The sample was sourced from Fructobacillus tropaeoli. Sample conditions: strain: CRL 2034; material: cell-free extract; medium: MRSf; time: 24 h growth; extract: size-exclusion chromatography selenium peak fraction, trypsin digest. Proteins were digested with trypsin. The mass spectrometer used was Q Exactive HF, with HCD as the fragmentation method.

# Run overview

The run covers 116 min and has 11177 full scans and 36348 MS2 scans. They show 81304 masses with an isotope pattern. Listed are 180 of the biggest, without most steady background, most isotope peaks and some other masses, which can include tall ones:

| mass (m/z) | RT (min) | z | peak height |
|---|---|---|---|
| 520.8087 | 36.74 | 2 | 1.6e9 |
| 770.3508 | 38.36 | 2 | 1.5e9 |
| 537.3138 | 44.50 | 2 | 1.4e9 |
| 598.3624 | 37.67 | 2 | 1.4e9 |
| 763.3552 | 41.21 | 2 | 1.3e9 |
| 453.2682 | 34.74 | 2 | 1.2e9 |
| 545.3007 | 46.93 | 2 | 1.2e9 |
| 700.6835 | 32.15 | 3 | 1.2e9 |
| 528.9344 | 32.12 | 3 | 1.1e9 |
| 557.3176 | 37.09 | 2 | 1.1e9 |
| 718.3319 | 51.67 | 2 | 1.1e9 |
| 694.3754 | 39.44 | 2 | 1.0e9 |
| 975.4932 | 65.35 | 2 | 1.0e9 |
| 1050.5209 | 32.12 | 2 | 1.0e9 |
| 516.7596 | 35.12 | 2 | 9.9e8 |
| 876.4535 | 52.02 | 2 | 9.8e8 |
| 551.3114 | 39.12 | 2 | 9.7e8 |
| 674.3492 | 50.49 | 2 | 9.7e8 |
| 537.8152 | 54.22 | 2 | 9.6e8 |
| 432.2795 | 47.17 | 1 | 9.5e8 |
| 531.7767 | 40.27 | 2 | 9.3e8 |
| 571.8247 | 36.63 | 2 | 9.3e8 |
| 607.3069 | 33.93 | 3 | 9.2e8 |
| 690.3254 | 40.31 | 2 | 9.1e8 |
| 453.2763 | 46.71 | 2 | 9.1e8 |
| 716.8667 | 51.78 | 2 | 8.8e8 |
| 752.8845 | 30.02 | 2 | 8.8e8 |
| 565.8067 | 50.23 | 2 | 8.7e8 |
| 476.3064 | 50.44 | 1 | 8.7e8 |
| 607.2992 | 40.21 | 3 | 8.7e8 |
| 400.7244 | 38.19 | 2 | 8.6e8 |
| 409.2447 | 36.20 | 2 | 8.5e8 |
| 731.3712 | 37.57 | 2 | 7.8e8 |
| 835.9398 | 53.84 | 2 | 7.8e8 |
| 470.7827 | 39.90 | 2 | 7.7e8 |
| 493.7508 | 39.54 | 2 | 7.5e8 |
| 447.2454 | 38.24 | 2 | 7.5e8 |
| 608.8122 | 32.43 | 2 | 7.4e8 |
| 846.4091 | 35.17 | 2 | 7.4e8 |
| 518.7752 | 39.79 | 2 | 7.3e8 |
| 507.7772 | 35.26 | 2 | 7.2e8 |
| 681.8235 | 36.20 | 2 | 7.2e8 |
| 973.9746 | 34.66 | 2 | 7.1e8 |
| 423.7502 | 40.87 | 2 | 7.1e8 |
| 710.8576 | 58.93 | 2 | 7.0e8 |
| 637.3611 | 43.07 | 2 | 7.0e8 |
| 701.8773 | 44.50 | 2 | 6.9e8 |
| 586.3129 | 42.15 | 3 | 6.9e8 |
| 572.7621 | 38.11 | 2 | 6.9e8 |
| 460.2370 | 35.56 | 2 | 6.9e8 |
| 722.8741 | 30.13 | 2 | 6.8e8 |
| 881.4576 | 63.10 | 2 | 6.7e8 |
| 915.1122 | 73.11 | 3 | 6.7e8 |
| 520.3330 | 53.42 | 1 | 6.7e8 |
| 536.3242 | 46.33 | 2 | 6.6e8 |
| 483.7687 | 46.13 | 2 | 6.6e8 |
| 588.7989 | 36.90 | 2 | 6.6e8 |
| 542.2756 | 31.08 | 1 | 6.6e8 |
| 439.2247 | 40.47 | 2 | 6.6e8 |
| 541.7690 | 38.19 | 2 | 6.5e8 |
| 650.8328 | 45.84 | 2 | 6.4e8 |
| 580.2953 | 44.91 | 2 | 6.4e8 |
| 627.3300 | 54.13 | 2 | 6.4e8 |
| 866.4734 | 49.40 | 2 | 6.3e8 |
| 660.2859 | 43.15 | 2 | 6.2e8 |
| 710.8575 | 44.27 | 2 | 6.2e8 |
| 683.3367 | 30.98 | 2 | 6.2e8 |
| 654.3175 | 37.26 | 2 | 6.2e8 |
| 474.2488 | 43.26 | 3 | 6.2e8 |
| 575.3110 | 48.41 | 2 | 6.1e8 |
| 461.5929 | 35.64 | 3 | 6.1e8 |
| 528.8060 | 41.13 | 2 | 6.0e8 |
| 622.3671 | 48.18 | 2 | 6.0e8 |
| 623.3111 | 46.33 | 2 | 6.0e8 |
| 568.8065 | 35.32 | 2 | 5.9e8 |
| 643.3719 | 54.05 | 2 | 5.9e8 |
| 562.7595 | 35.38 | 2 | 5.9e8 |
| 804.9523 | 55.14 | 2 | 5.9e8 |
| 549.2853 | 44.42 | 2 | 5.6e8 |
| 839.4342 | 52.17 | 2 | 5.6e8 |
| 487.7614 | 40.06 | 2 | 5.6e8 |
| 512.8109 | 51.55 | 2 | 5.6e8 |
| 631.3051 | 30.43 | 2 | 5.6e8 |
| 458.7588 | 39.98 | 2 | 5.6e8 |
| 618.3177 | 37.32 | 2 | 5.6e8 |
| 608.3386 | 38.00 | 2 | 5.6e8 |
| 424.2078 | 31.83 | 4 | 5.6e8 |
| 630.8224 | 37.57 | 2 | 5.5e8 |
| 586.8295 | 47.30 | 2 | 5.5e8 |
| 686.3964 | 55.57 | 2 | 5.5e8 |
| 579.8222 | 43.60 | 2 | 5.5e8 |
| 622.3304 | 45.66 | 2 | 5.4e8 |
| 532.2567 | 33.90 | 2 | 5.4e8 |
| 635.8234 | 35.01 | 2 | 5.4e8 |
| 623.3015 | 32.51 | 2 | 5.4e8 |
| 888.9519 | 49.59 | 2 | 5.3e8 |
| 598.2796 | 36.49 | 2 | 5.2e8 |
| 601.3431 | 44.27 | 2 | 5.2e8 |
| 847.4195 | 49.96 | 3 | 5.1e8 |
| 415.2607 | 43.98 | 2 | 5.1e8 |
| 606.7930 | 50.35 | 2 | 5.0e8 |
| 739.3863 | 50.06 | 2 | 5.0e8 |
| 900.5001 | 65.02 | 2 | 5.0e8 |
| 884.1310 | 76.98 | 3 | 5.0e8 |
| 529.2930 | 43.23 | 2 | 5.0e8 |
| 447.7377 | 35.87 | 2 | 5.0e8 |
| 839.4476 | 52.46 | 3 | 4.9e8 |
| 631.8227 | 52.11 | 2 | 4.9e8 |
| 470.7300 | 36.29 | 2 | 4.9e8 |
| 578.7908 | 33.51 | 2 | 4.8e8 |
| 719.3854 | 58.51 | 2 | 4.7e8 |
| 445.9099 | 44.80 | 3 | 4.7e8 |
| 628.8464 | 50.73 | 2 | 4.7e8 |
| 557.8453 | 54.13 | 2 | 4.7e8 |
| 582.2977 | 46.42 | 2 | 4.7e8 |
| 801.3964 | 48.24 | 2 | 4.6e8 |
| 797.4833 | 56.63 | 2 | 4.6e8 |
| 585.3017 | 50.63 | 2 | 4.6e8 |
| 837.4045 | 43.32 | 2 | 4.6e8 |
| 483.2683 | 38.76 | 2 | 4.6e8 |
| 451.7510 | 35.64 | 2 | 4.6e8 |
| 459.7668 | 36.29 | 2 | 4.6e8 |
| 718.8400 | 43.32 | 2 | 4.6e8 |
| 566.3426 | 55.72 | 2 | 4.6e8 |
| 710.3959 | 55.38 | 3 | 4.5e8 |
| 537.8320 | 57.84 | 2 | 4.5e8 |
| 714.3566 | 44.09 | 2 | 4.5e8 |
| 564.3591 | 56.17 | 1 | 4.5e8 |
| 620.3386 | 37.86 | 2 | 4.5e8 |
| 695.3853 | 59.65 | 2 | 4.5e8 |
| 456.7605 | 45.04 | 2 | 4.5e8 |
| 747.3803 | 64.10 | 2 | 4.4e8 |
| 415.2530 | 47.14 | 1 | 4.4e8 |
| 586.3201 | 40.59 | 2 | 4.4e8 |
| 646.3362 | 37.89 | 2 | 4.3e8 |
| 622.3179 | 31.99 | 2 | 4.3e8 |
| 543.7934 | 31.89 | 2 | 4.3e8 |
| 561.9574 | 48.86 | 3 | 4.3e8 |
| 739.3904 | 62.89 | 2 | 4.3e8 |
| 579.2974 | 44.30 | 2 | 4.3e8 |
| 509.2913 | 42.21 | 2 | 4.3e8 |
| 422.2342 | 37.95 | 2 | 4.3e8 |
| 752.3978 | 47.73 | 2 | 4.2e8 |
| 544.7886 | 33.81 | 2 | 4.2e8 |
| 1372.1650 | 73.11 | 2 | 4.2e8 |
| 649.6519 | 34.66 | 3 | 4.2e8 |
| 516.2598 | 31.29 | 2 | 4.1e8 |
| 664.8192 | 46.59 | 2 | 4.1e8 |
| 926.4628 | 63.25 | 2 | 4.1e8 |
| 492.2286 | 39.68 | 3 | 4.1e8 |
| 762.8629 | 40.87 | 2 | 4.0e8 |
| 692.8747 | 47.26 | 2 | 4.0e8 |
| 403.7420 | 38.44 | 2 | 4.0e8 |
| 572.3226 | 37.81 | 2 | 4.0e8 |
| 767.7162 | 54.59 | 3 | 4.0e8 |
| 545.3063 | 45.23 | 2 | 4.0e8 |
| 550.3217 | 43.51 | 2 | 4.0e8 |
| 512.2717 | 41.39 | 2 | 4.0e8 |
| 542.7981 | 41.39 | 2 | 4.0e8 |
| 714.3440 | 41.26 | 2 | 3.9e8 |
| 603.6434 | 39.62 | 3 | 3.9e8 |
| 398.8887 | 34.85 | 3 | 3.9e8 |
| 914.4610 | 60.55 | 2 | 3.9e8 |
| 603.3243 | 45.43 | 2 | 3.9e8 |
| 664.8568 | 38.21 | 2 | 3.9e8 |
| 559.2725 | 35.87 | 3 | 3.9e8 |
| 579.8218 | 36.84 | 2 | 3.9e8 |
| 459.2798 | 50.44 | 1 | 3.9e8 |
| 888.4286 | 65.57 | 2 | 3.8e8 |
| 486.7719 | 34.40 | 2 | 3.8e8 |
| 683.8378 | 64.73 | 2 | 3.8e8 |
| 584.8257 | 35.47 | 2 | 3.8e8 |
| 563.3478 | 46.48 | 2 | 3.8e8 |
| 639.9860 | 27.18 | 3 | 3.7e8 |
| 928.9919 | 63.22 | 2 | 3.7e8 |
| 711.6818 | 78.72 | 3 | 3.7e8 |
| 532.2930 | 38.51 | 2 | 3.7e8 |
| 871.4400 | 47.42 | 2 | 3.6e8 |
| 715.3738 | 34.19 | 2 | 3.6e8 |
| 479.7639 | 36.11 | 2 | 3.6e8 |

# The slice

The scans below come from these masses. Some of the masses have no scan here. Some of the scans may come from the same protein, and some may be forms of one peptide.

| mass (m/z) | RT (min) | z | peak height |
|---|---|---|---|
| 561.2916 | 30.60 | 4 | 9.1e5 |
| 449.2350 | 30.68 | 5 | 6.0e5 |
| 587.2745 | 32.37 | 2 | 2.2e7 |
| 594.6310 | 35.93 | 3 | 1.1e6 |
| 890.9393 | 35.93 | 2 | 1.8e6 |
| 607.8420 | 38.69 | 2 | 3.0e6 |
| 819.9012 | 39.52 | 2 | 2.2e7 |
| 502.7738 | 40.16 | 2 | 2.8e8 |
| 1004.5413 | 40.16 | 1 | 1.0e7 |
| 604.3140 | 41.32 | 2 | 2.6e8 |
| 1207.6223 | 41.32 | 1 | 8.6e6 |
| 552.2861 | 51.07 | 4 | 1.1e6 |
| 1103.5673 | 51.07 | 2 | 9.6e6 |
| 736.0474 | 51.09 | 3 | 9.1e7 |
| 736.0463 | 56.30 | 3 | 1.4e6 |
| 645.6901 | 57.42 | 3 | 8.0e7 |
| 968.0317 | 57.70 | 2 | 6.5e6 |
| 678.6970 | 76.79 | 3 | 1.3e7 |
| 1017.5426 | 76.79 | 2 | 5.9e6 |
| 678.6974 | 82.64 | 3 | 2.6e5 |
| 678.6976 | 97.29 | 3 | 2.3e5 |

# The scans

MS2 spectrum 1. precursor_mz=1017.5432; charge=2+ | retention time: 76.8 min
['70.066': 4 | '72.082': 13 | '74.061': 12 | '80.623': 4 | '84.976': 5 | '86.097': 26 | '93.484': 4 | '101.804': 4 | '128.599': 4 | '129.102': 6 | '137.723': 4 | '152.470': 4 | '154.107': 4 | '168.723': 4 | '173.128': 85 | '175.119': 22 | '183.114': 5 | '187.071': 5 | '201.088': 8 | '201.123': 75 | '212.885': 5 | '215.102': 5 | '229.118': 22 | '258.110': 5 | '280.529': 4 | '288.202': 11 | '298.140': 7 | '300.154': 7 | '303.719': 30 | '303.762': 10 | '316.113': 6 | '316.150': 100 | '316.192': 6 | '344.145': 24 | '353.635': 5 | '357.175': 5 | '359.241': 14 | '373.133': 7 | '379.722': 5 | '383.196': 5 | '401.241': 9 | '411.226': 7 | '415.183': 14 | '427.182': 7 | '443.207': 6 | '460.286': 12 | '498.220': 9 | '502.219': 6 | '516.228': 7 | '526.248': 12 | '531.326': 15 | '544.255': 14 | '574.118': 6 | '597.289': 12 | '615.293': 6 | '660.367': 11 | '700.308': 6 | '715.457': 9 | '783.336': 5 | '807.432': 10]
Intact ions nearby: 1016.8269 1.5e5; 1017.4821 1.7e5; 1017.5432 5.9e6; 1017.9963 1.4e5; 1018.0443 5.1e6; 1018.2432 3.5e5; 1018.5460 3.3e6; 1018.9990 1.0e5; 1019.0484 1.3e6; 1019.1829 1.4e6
Annotation:
mz,ion
72.082,V immonium
74.061,a1+
86.097,L/I immonium
173.128,a2+
175.119,y1+
183.114,b2-H2O+
187.071,DA internal
201.088,AE internal
201.123,b2+
215.102,VD internal
229.118,DL internal
258.110,AEG internal
288.202,y2+
298.140,b3-H2O+
300.154,LDA internal
316.113,DAE internal
316.150,b3+
344.145,DLD internal
357.175,AEGV internal
359.241,y3+
373.133,DAEG internal
411.226,b4-H2O+
415.183,DLDA internal
460.286,y4+
526.248,b5-H2O+
531.326,y5+
544.255,b5+
597.289,b6-H2O+
615.293,b6+
660.367,y6+
807.432,y7+
First choice: TVDLDAEGVILTFEATAIR (prob. 99%)
From: Preprotein translocase, YajC subunit (yajC, A0A3F3HFG4)

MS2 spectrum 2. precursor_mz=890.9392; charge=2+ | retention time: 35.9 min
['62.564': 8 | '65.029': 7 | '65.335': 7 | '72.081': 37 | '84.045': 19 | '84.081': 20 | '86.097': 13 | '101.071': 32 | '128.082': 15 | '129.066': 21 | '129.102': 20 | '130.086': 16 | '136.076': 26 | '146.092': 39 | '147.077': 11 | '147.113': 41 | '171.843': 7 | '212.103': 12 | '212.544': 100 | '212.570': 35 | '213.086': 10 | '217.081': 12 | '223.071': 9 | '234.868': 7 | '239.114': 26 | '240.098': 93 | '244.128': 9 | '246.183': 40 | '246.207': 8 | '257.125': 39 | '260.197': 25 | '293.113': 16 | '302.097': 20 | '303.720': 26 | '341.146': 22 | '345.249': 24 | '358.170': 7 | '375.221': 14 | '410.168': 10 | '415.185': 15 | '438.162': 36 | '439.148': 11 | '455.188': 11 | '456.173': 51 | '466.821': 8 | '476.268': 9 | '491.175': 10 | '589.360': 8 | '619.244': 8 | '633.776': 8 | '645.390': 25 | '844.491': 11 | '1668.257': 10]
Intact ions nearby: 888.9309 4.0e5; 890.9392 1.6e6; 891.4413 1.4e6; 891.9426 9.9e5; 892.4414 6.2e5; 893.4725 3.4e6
Annotation:
mz,ion
72.081,V immonium
84.045,E-H2O immonium
84.081,K-NH3 immonium
101.071,a1+
129.102,y1-H2O+
130.086,y1-NH3+
136.076,Y immonium
147.113,y1+
217.081,TD internal
239.114,b2-H2O+
240.098,b2-NH3+
244.128,TAA internal
246.183,y2+
257.125,b2+
293.113,YE internal
341.146,b3-NH3+
345.249,y3+
358.170,b3+
455.188,b4-H2O+
456.173,b4-NH3+
619.244,b5-NH3+
645.390,y7+
844.491,y9+
First choice: QQTDYETAAQGSGVVVK (prob. 90%)
From: S1-C subfamily (FTRO_0040760, A0A3F3H1C5)

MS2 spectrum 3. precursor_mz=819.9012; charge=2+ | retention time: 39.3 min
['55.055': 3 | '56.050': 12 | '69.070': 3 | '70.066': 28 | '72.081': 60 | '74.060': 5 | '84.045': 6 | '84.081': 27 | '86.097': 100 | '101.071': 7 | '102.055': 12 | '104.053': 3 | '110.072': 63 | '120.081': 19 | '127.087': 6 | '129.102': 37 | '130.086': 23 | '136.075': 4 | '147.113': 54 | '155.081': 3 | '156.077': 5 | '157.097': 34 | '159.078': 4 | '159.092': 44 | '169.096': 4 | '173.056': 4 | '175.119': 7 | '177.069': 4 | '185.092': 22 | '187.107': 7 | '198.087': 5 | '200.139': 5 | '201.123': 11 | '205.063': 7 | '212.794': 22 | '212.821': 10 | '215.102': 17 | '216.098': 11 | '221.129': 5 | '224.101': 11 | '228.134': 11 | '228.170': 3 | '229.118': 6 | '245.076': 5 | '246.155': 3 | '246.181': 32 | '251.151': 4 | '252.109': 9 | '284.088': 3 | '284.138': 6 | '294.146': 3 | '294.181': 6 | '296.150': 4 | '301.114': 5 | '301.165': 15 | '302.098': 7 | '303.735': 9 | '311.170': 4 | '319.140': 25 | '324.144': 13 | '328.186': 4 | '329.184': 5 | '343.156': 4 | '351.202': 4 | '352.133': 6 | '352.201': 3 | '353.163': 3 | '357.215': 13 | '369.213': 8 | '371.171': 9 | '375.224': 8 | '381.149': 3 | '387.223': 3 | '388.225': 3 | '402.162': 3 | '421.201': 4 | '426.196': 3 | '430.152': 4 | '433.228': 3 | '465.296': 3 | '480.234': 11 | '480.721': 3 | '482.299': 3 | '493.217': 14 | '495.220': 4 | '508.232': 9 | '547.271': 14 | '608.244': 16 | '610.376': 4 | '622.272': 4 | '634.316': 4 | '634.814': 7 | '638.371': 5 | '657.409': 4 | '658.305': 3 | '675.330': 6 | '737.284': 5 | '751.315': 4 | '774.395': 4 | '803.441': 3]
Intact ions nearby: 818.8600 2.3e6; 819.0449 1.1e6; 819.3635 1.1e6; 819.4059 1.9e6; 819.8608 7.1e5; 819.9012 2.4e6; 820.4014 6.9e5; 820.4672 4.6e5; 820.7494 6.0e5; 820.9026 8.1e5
Annotation: none
First choice: no reliable match

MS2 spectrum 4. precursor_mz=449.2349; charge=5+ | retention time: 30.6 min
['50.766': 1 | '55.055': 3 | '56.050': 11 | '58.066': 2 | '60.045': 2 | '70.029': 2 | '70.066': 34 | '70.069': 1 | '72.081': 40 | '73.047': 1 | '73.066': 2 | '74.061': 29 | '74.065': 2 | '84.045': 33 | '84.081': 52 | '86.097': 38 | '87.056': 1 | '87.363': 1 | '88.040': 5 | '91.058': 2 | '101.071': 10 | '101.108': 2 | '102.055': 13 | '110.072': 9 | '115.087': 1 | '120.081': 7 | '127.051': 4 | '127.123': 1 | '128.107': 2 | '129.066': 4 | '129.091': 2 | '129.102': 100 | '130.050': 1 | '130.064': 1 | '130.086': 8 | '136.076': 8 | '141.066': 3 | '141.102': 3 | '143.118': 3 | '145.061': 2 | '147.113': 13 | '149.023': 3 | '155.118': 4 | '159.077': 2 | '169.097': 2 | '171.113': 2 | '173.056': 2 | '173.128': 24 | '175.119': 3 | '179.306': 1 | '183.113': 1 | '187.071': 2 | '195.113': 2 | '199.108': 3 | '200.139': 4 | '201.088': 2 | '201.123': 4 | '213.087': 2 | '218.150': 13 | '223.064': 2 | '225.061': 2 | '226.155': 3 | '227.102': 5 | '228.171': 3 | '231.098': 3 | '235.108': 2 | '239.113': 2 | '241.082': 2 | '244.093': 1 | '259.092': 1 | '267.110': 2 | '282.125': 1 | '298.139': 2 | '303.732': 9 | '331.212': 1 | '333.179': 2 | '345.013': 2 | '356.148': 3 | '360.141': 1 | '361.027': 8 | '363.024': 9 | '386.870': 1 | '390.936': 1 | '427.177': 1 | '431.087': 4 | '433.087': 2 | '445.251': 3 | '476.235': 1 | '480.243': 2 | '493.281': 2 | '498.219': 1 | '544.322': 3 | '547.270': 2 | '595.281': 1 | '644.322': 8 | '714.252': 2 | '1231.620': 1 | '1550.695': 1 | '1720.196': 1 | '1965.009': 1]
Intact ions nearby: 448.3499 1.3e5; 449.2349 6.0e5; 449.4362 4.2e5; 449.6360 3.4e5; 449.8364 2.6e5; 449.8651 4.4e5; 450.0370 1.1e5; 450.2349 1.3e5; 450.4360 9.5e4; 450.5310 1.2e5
Annotation:
mz,ion
70.066,P immonium
72.081,V immonium
74.061,y1++
84.045,E-H2O immonium
84.081,K-NH3 immonium
101.108,K immonium
102.055,E immonium
129.102,y1-H2O+
130.086,y1-NH3+
147.113,y1+
173.128,a2+
183.113,b2-H2O+
200.139,y2-H2O+
201.123,b2+
218.150,y2+
298.139,PAE internal
360.141,TEE internal
476.235,y4+
498.219,PAEEA internal
547.270,y5+
644.322,y6+
First choice: TVKPEEEAKTEEVKPAEEAK (prob. 90%)
From: Preprotein translocase, YajC subunit (yajC, A0A3F3HFG4)

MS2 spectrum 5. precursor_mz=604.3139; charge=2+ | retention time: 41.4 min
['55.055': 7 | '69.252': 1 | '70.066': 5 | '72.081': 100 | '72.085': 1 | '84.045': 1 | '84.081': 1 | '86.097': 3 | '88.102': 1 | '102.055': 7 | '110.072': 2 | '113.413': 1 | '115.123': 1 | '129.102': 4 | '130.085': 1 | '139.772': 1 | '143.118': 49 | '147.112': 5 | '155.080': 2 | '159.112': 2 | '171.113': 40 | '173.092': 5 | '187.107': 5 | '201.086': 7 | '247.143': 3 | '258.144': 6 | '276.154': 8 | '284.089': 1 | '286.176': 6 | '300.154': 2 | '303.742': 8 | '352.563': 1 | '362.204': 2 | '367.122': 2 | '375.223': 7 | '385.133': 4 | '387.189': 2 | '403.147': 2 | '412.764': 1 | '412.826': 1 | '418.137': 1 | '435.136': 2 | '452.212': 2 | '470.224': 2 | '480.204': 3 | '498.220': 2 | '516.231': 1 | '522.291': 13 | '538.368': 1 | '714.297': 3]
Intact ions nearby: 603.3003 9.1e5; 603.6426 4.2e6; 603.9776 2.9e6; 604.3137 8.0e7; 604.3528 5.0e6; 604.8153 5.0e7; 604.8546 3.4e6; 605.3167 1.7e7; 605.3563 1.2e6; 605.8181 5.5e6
Annotation:
mz,ion
72.081,V immonium
84.045,E-H2O immonium
84.081,K-NH3 immonium
86.097,L/I immonium
102.055,E immonium
129.102,y1-H2O+
130.085,y1-NH3+
143.118,a2+
147.112,y1+
171.113,b2+
173.092,AE-CO internal
201.086,AE internal
247.143,FV internal
258.144,y2-H2O+
276.154,y2+
300.154,b3+
362.204,TIF internal
375.223,y3+
387.189,GDTI internal
403.147,EGDT internal
522.291,y4+
First choice: VAEGDTIFVEK (prob. 99%)
From: Large ribosomal subunit protein bL21 (rplU, A0ABN9YST9)

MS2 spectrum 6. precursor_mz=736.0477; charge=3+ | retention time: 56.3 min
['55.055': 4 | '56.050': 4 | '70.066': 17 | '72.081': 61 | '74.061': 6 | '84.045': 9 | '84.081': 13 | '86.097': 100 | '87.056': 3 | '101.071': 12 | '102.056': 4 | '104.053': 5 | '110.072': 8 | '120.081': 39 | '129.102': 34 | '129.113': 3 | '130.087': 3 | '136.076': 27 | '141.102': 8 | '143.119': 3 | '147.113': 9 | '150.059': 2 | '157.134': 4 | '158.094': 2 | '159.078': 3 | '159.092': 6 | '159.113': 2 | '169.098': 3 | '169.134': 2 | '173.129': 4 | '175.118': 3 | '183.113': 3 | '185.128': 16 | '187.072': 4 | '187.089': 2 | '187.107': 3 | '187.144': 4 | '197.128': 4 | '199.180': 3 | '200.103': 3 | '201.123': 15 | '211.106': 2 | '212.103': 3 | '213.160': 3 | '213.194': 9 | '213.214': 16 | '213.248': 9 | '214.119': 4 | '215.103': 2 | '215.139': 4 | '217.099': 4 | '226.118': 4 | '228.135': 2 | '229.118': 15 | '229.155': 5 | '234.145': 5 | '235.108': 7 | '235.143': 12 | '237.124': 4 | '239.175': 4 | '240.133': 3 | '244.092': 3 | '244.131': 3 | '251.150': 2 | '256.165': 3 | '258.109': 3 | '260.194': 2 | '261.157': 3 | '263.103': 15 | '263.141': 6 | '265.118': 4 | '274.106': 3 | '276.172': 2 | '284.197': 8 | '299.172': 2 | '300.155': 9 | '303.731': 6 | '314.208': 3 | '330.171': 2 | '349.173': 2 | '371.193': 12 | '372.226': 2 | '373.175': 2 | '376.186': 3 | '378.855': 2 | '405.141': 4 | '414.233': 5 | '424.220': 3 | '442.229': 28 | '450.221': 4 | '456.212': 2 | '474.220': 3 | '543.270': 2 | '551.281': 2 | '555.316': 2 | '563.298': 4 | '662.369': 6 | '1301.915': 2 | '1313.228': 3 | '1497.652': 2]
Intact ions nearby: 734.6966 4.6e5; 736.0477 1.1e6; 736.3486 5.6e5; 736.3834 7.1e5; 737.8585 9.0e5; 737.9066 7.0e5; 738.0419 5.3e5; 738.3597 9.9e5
Annotation:
mz,ion
72.081,V immonium
74.061,y1++
84.045,E-H2O immonium
84.081,K-NH3 immonium
86.097,L/I immonium
101.071,Q immonium
102.056,E immonium
120.081,F immonium
129.102,y1-H2O+
130.087,y1-NH3+
147.113,y1+
201.123,a2+
211.106,b2-H2O+
217.099,y4-NH3++
229.118,b2+
234.145,y2+
300.155,b3+
314.208,VLT internal
349.173,y3+
442.229,DQVV internal
450.221,y4+
563.298,y5+
662.369,y6+
First choice: LDAQEGDKVVFDQVVLTDSK (prob. 90%)
From: Large ribosomal subunit protein bL21 (rplU, A0ABN9YST9)

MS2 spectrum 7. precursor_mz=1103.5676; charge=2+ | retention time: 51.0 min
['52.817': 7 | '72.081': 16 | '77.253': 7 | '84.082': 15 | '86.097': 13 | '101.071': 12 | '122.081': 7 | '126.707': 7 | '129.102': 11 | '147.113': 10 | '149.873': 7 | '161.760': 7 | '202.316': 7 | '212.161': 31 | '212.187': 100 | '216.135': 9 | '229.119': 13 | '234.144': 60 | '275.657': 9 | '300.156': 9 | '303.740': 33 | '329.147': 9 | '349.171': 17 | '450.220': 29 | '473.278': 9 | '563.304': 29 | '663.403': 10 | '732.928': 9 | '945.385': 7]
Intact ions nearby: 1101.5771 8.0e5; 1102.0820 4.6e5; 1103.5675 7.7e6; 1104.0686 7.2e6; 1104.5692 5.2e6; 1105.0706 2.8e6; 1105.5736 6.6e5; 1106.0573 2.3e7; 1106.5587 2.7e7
Same neutral mass as scan 6, at another charge, but 5 min earlier. Shared peaks include that scan's b2+, b3+, y1+, y2+, y3+, y4+ and y5+.
Annotation:
mz,ion
72.081,V immonium
84.082,K-NH3 immonium
86.097,L/I immonium
101.071,Q immonium
129.102,y1-H2O+
147.113,y1+
216.135,y2-H2O+
229.119,b2+
234.144,y2+
300.156,b3+
329.147,AQE internal
349.171,y3+
450.220,y4+
563.304,y5+
First choice: LDAQEGDKVVFDQVVLTDSK (prob. 90%)
From: Large ribosomal subunit protein bL21 (rplU, A0ABN9YST9)

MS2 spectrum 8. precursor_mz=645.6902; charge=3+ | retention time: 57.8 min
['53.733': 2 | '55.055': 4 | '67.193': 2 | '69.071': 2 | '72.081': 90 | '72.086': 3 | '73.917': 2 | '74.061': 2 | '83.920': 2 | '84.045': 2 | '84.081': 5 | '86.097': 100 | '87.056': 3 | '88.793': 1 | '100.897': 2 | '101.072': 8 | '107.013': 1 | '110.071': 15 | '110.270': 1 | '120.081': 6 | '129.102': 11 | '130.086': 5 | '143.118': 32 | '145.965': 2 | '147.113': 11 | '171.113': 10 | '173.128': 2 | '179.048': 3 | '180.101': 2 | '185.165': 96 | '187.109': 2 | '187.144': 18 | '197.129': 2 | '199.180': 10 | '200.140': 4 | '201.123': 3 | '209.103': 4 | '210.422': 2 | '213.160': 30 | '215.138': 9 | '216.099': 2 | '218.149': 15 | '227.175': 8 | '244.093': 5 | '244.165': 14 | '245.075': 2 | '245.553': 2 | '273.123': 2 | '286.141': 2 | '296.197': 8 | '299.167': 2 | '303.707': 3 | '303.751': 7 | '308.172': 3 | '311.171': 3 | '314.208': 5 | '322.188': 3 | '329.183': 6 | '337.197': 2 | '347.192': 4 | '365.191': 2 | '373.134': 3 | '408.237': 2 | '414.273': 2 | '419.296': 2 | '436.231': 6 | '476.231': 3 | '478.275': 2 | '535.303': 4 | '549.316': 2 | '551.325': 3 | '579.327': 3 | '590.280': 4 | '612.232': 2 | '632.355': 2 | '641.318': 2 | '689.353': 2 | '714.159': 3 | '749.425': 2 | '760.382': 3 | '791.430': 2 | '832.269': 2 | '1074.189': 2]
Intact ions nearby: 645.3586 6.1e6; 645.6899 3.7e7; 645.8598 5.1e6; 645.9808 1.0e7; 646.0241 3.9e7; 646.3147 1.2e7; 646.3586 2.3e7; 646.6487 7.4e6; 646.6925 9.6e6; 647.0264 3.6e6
Annotation:
mz,ion
72.081,V immonium
74.061,y1++
84.045,E-H2O immonium
84.081,K-NH3 immonium
86.097,L/I immonium
87.056,N immonium
110.071,H immonium
129.102,y1-H2O+
130.086,y1-NH3+
143.118,IG-CO internal
147.113,y1+
171.113,IG internal
185.165,a2+
187.144,IT-CO internal
197.129,IT-H2O internal
200.140,y2-H2O+
201.123,y2-NH3+
209.103,HA internal
213.160,b2+
215.138,IT internal
216.099,NE-CO internal
218.149,y2+
244.093,NE internal
286.141,VDA internal
296.197,b3-H2O+
308.172,GLH internal
314.208,b3+
322.188,LHA internal
329.183,y3-H2O+
347.192,y3+
365.191,GGLH internal
373.134,NEE internal
476.231,y4+
579.327,b12-H2O++
590.280,y5+
641.318,y12++
689.353,y6+
760.382,y7+
First choice: VITIGGLHAVVDAVNEEAK (prob. 99%)
From: Preprotein translocase, YajC subunit (yajC, A0A3F3HFG4)

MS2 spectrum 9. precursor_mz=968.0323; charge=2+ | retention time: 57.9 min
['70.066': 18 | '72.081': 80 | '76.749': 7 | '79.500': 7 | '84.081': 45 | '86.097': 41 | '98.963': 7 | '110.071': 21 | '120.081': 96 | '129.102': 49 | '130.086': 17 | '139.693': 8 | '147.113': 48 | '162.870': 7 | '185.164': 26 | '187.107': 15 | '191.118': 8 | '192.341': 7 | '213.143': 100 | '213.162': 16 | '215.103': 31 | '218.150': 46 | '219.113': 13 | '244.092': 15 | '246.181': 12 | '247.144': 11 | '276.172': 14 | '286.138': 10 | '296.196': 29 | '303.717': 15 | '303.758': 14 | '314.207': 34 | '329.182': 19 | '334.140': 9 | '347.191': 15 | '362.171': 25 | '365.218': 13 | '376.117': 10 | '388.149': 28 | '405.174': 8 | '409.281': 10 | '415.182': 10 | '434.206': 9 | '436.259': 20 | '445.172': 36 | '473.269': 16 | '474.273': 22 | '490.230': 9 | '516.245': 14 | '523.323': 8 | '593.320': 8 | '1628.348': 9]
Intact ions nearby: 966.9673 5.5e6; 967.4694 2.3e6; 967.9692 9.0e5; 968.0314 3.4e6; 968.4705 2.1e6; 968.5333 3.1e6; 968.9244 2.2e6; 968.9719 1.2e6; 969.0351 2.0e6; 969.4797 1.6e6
The same neutral mass as scan 8, in a different charge state and at about the same time. Recurring here: that scan's b2+, b3+, y1+, y2+ and y3+.
Annotation:
mz,ion
72.081,V immonium
84.081,K-NH3 immonium
86.097,L/I immonium
110.071,H immonium
129.102,y1-H2O+
130.086,y1-NH3+
147.113,y1+
185.164,a2+
213.162,b2+
218.150,y2+
286.138,VDA internal
296.196,b3-H2O+
314.207,b3+
329.182,y3-H2O+
347.191,y3+
409.281,b4-H2O+
523.323,b6-H2O+
First choice: VITIGGLHAVVDAVNEEAK (prob. 90%)
From: Preprotein translocase, YajC subunit (yajC, A0A3F3HFG4)

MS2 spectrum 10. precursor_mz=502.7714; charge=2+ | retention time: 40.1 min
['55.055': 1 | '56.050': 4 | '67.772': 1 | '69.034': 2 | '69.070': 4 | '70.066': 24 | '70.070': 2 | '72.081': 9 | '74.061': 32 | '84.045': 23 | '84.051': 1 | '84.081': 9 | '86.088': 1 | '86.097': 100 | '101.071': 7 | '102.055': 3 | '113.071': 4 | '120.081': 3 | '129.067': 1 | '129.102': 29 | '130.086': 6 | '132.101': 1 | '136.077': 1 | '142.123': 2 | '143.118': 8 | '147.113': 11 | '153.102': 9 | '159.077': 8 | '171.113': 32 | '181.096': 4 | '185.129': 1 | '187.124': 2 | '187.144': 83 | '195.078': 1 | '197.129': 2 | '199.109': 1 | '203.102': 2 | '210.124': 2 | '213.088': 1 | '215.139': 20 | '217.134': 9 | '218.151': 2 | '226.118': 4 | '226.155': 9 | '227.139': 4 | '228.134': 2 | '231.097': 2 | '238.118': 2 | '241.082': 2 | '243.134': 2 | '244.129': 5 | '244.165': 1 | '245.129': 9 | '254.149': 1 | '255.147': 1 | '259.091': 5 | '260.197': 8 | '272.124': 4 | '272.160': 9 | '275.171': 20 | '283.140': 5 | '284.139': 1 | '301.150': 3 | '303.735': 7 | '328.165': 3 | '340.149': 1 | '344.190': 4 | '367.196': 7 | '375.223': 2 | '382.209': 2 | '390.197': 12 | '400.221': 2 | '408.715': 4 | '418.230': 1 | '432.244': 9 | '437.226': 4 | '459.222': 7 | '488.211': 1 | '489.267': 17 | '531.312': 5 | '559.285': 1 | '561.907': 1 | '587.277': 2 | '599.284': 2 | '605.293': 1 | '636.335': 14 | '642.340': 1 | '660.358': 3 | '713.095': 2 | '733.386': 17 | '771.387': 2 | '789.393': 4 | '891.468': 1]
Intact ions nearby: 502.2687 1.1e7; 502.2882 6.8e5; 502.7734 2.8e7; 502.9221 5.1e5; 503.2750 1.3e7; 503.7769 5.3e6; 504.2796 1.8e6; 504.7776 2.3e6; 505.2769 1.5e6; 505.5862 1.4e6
Annotation:
mz,ion
70.066,P immonium
72.081,V immonium
74.061,T immonium
84.081,K-NH3 immonium
86.097,L/I immonium
101.071,GA-CO internal
120.081,F immonium
129.067,GA internal
129.102,y1-H2O+
130.086,y1-NH3+
143.118,a2+
147.113,y1+
153.102,b2-H2O+
159.077,GT internal
171.113,b2+
181.096,TP-H2O internal
199.109,TP internal
217.134,PF-CO internal
218.151,y2+
244.165,a3+
245.129,PF internal
254.149,b3-H2O+
272.124,VDG internal
272.160,b3+
275.171,y3+
367.196,y7++
390.197,y4+
408.715,y8-H2O++
437.226,y9-H2O++
459.222,PFVD internal
489.267,y5+
636.335,y6+
733.386,y7+
First choice: IGTPFVDGAK (prob. 90%)
From: Large ribosomal subunit protein bL21 (rplU, A0ABN9YST9)

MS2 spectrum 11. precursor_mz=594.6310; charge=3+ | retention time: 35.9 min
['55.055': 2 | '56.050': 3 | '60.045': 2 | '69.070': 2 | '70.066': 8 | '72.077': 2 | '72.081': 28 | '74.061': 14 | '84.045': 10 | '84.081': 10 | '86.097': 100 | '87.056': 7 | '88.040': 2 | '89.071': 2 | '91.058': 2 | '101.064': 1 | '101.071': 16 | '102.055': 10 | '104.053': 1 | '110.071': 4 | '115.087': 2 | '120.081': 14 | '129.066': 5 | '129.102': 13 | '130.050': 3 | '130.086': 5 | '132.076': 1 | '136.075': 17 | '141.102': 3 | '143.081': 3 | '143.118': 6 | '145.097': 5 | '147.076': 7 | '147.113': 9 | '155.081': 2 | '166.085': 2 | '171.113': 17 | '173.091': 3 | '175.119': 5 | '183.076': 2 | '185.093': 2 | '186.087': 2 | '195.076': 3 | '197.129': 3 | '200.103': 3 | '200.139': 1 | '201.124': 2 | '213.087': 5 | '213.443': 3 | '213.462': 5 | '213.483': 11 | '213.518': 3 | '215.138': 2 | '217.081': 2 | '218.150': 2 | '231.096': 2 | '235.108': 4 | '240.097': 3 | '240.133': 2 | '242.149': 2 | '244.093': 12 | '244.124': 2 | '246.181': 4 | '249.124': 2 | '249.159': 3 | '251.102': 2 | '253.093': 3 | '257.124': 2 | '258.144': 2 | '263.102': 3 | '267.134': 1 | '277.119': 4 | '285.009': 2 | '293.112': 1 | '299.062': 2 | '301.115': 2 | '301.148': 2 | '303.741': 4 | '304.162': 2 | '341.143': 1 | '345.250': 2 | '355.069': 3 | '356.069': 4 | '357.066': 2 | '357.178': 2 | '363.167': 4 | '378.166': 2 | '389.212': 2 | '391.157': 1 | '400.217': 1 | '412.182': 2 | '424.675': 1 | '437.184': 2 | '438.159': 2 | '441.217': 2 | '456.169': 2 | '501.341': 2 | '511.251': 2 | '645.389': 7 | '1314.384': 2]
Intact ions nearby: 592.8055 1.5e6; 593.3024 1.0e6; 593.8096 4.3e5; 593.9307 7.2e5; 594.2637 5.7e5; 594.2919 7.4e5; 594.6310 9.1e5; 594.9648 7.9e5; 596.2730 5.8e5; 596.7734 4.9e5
Annotation:
mz,ion
60.045,S immonium
72.081,V immonium
74.061,y1++
84.045,E-H2O immonium
84.081,K-NH3 immonium
88.040,D immonium
101.071,a1+
102.055,E immonium
129.102,y1-H2O+
130.086,y1-NH3+
136.075,Y immonium
147.113,y1+
240.097,b2-NH3+
246.181,y2+
257.124,b2+
301.148,GSGV internal
341.143,b3-NH3+
345.250,y3+
456.169,b4-NH3+
501.341,y5+
645.389,y7+
First choice: QQTDYETAAQGSGVVVK via the M+1 peak (prob. 80%); or another sequence or form (prob. 20%)
From: S1-C subfamily (FTRO_0040760, A0A3F3H1C5), if the peptide is right

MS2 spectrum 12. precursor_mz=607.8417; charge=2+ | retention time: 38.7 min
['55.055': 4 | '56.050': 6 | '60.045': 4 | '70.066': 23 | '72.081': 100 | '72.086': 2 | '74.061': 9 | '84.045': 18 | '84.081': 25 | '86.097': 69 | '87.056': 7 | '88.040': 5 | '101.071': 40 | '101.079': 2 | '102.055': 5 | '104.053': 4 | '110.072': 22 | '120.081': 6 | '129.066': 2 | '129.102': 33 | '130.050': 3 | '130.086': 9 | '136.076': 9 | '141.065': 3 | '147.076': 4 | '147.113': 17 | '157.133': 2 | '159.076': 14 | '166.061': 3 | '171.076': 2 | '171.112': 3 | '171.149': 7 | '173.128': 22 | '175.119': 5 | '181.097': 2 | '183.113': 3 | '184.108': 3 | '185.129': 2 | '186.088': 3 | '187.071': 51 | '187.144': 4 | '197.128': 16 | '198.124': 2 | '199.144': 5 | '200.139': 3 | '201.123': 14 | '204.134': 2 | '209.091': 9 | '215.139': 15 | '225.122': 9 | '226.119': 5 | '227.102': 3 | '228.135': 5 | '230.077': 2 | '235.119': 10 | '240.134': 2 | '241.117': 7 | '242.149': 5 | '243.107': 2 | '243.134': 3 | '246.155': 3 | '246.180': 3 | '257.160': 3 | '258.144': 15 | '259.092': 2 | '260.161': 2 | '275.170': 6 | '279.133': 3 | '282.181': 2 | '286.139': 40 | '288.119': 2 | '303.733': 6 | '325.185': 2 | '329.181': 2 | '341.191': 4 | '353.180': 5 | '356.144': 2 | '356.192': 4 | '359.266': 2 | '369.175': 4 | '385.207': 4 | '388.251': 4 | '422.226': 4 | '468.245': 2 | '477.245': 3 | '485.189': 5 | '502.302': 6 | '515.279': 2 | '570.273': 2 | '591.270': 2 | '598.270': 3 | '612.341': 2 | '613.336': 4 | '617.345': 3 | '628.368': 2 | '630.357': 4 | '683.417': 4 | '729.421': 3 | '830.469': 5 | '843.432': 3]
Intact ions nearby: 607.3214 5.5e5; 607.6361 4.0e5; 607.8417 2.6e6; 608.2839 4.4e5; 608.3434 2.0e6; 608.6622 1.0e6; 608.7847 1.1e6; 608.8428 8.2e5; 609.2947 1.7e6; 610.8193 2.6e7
Annotation:
mz,ion
72.081,V immonium
74.061,T immonium
84.045,Q-NH3 immonium
84.081,K-NH3 immonium
86.097,L/I immonium
87.056,N immonium
88.040,a1+
101.071,Q immonium
129.102,y1-H2O+
130.086,y1-NH3+
147.113,y1+
159.076,a2+
171.112,AV internal
171.149,VV-CO internal
173.128,VT-CO internal
183.113,VT-H2O internal
187.071,b2+
199.144,VV internal
200.139,VQ-CO internal
201.123,VT internal
228.135,VQ internal
242.149,LQ internal
243.107,QN internal
257.160,y2-H2O+
258.144,a3+
275.170,y2+
286.139,b3+
329.181,TVQ internal
356.192,QNL internal
385.207,b4+
388.251,y3+
468.245,b5-H2O+
502.302,y4+
613.336,y5-NH3+
630.357,y5+
729.421,y6+
830.469,y7+
First choice: DAVVTVQNLQK (prob. 99%)
From: S1-C subfamily (FTRO_0040760, A0A3F3H1C5)

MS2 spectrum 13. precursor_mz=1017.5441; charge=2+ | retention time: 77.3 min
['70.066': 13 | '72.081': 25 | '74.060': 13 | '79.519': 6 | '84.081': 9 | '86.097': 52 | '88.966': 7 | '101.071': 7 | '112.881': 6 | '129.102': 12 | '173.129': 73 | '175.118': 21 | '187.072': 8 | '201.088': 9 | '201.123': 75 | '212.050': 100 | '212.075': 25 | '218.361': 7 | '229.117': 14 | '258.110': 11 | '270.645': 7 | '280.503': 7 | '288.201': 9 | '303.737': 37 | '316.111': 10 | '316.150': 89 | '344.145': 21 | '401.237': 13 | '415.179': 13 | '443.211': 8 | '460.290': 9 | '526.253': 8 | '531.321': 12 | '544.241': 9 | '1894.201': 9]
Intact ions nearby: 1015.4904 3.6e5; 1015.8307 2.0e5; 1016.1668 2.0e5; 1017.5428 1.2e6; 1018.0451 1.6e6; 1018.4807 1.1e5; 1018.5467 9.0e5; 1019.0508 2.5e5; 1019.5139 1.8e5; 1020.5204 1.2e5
Same precursor as scan 1 and at about the same time. Recurring here: scan 1's b2+, b3+, y1+, y2+, y4+ and y5+.
Annotation:
mz,ion
72.081,V immonium
74.060,a1+
86.097,L/I immonium
173.129,a2+
175.118,y1+
187.072,DA internal
201.088,AE internal
201.123,b2+
229.117,DL internal
258.110,AEG internal
288.201,y2+
316.111,DAE internal
316.150,b3+
344.145,DLD internal
415.179,DLDA internal
443.211,VDLD internal
460.290,y4+
526.253,b5-H2O+
531.321,y5+
First choice: TVDLDAEGVILTFEATAIR (prob. 90%)
From: Preprotein translocase, YajC subunit (yajC, A0A3F3HFG4)

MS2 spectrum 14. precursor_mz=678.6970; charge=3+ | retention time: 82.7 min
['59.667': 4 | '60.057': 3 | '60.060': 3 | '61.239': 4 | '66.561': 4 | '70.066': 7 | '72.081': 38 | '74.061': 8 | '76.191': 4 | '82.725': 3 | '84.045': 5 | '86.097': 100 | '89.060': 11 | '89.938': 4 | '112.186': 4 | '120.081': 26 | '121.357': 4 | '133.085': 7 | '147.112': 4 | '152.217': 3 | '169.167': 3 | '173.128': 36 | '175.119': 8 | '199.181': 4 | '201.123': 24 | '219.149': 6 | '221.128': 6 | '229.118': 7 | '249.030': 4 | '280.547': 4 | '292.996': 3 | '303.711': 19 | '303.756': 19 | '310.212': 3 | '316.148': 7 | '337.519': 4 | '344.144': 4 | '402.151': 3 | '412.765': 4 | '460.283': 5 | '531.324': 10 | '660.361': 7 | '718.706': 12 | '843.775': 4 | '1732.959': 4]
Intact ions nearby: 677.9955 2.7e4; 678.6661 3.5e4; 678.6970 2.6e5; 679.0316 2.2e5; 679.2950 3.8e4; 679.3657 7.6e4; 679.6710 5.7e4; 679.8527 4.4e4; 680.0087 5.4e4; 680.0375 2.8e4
Same neutral mass as scan 1, at another charge, but 6 min later. Shared peaks include scan 1's b2+, b3+, y1+, y4+, y5+ and y6+.
Annotation:
mz,ion
72.081,V immonium
74.061,a1+
84.045,E-H2O immonium
86.097,L/I immonium
120.081,F immonium
173.128,a2+
175.119,y1+
201.123,b2+
229.118,DL internal
316.148,b3+
344.144,DLD internal
460.283,y4+
531.324,y5+
660.361,y6+
First choice: TVDLDAEGVILTFEATAIR (prob. 90%)
From: Preprotein translocase, YajC subunit (yajC, A0A3F3HFG4)

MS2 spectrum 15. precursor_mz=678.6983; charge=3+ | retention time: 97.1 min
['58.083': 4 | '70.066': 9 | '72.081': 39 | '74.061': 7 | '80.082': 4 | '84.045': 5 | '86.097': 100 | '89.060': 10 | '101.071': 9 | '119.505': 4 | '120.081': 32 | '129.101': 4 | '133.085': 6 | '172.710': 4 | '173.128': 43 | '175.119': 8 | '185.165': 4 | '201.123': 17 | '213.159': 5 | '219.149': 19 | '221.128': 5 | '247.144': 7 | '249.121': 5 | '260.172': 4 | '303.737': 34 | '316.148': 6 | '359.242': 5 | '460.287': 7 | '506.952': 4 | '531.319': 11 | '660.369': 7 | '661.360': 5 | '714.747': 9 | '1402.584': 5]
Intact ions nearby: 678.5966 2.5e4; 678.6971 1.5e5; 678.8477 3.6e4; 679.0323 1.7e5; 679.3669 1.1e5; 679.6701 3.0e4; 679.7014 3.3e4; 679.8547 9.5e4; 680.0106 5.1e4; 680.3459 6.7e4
Same neutral mass as scan 13, at another charge, but 20 min later. The peaks in common include that scan's b2+, b3+, y1+, y4+ and y5+.
Annotation:
mz,ion
72.081,V immonium
74.061,a1+
84.045,E-H2O immonium
86.097,L/I immonium
120.081,F immonium
173.128,a2+
175.119,y1+
185.165,VI-CO internal
201.123,b2+
213.159,VI internal
221.128,TF-CO internal
249.121,TF internal
316.148,b3+
359.242,y3+
460.287,y4+
531.319,y5+
660.369,y6+
First choice: TVDLDAEGVILTFEATAIR (prob. 90%)
From: Preprotein translocase, YajC subunit (yajC, A0A3F3HFG4)

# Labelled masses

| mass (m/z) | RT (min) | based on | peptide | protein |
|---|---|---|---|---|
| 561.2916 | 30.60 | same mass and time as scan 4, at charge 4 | TVKPEEEAKTEEVKPAEEAK | yajC |
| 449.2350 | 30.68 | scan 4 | TVKPEEEAKTEEVKPAEEAK | yajC |
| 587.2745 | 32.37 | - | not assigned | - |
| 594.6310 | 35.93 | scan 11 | QQTDYETAAQGSGVVVK via the M+1 peak (uncertain) | S1-C subfamily (A0A3F3H1C5), if the peptide is right |
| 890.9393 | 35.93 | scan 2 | QQTDYETAAQGSGVVVK | S1-C subfamily (A0A3F3H1C5) |
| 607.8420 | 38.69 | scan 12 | DAVVTVQNLQK | S1-C subfamily (A0A3F3H1C5) |
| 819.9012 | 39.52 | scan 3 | not assigned | - |
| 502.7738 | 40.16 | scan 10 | IGTPFVDGAK | rplU |
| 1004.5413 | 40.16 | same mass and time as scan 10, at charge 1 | IGTPFVDGAK | rplU |
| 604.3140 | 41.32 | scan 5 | VAEGDTIFVEK | rplU |
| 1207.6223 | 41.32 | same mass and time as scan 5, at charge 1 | VAEGDTIFVEK | rplU |
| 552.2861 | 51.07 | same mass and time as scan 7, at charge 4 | LDAQEGDKVVFDQVVLTDSK | rplU |
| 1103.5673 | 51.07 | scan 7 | LDAQEGDKVVFDQVVLTDSK | rplU |
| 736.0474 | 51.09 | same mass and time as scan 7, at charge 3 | LDAQEGDKVVFDQVVLTDSK | rplU |
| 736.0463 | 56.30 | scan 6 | LDAQEGDKVVFDQVVLTDSK | rplU |
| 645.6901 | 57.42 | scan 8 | VITIGGLHAVVDAVNEEAK | yajC |
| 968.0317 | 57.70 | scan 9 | VITIGGLHAVVDAVNEEAK | yajC |
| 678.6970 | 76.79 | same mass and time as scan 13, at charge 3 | TVDLDAEGVILTFEATAIR | yajC |
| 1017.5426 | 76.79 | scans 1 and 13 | TVDLDAEGVILTFEATAIR | yajC |
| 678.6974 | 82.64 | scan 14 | TVDLDAEGVILTFEATAIR | yajC |
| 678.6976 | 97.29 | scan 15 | TVDLDAEGVILTFEATAIR | yajC |

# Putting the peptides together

- Scans 1, 4, 8, 9, 13, 14 and 15: 3 peptides of Preprotein translocase, YajC subunit (yajC, A0A3F3HFG4). These scans cover residues 42-99 of its 114 residues.
- Scans 2 and 12: 2 peptides of S1-C subfamily (FTRO_0040760, A0A3F3H1C5). These scans cover residues 72-82 and 101-117 of its 285 residues. Scan 11 may belong here too.
- Scans 5, 6, 7 and 10: 3 peptides of Large ribosomal subunit protein bL21 (rplU, A0ABN9YST9). These scans cover residues 15-55 of its 99 residues.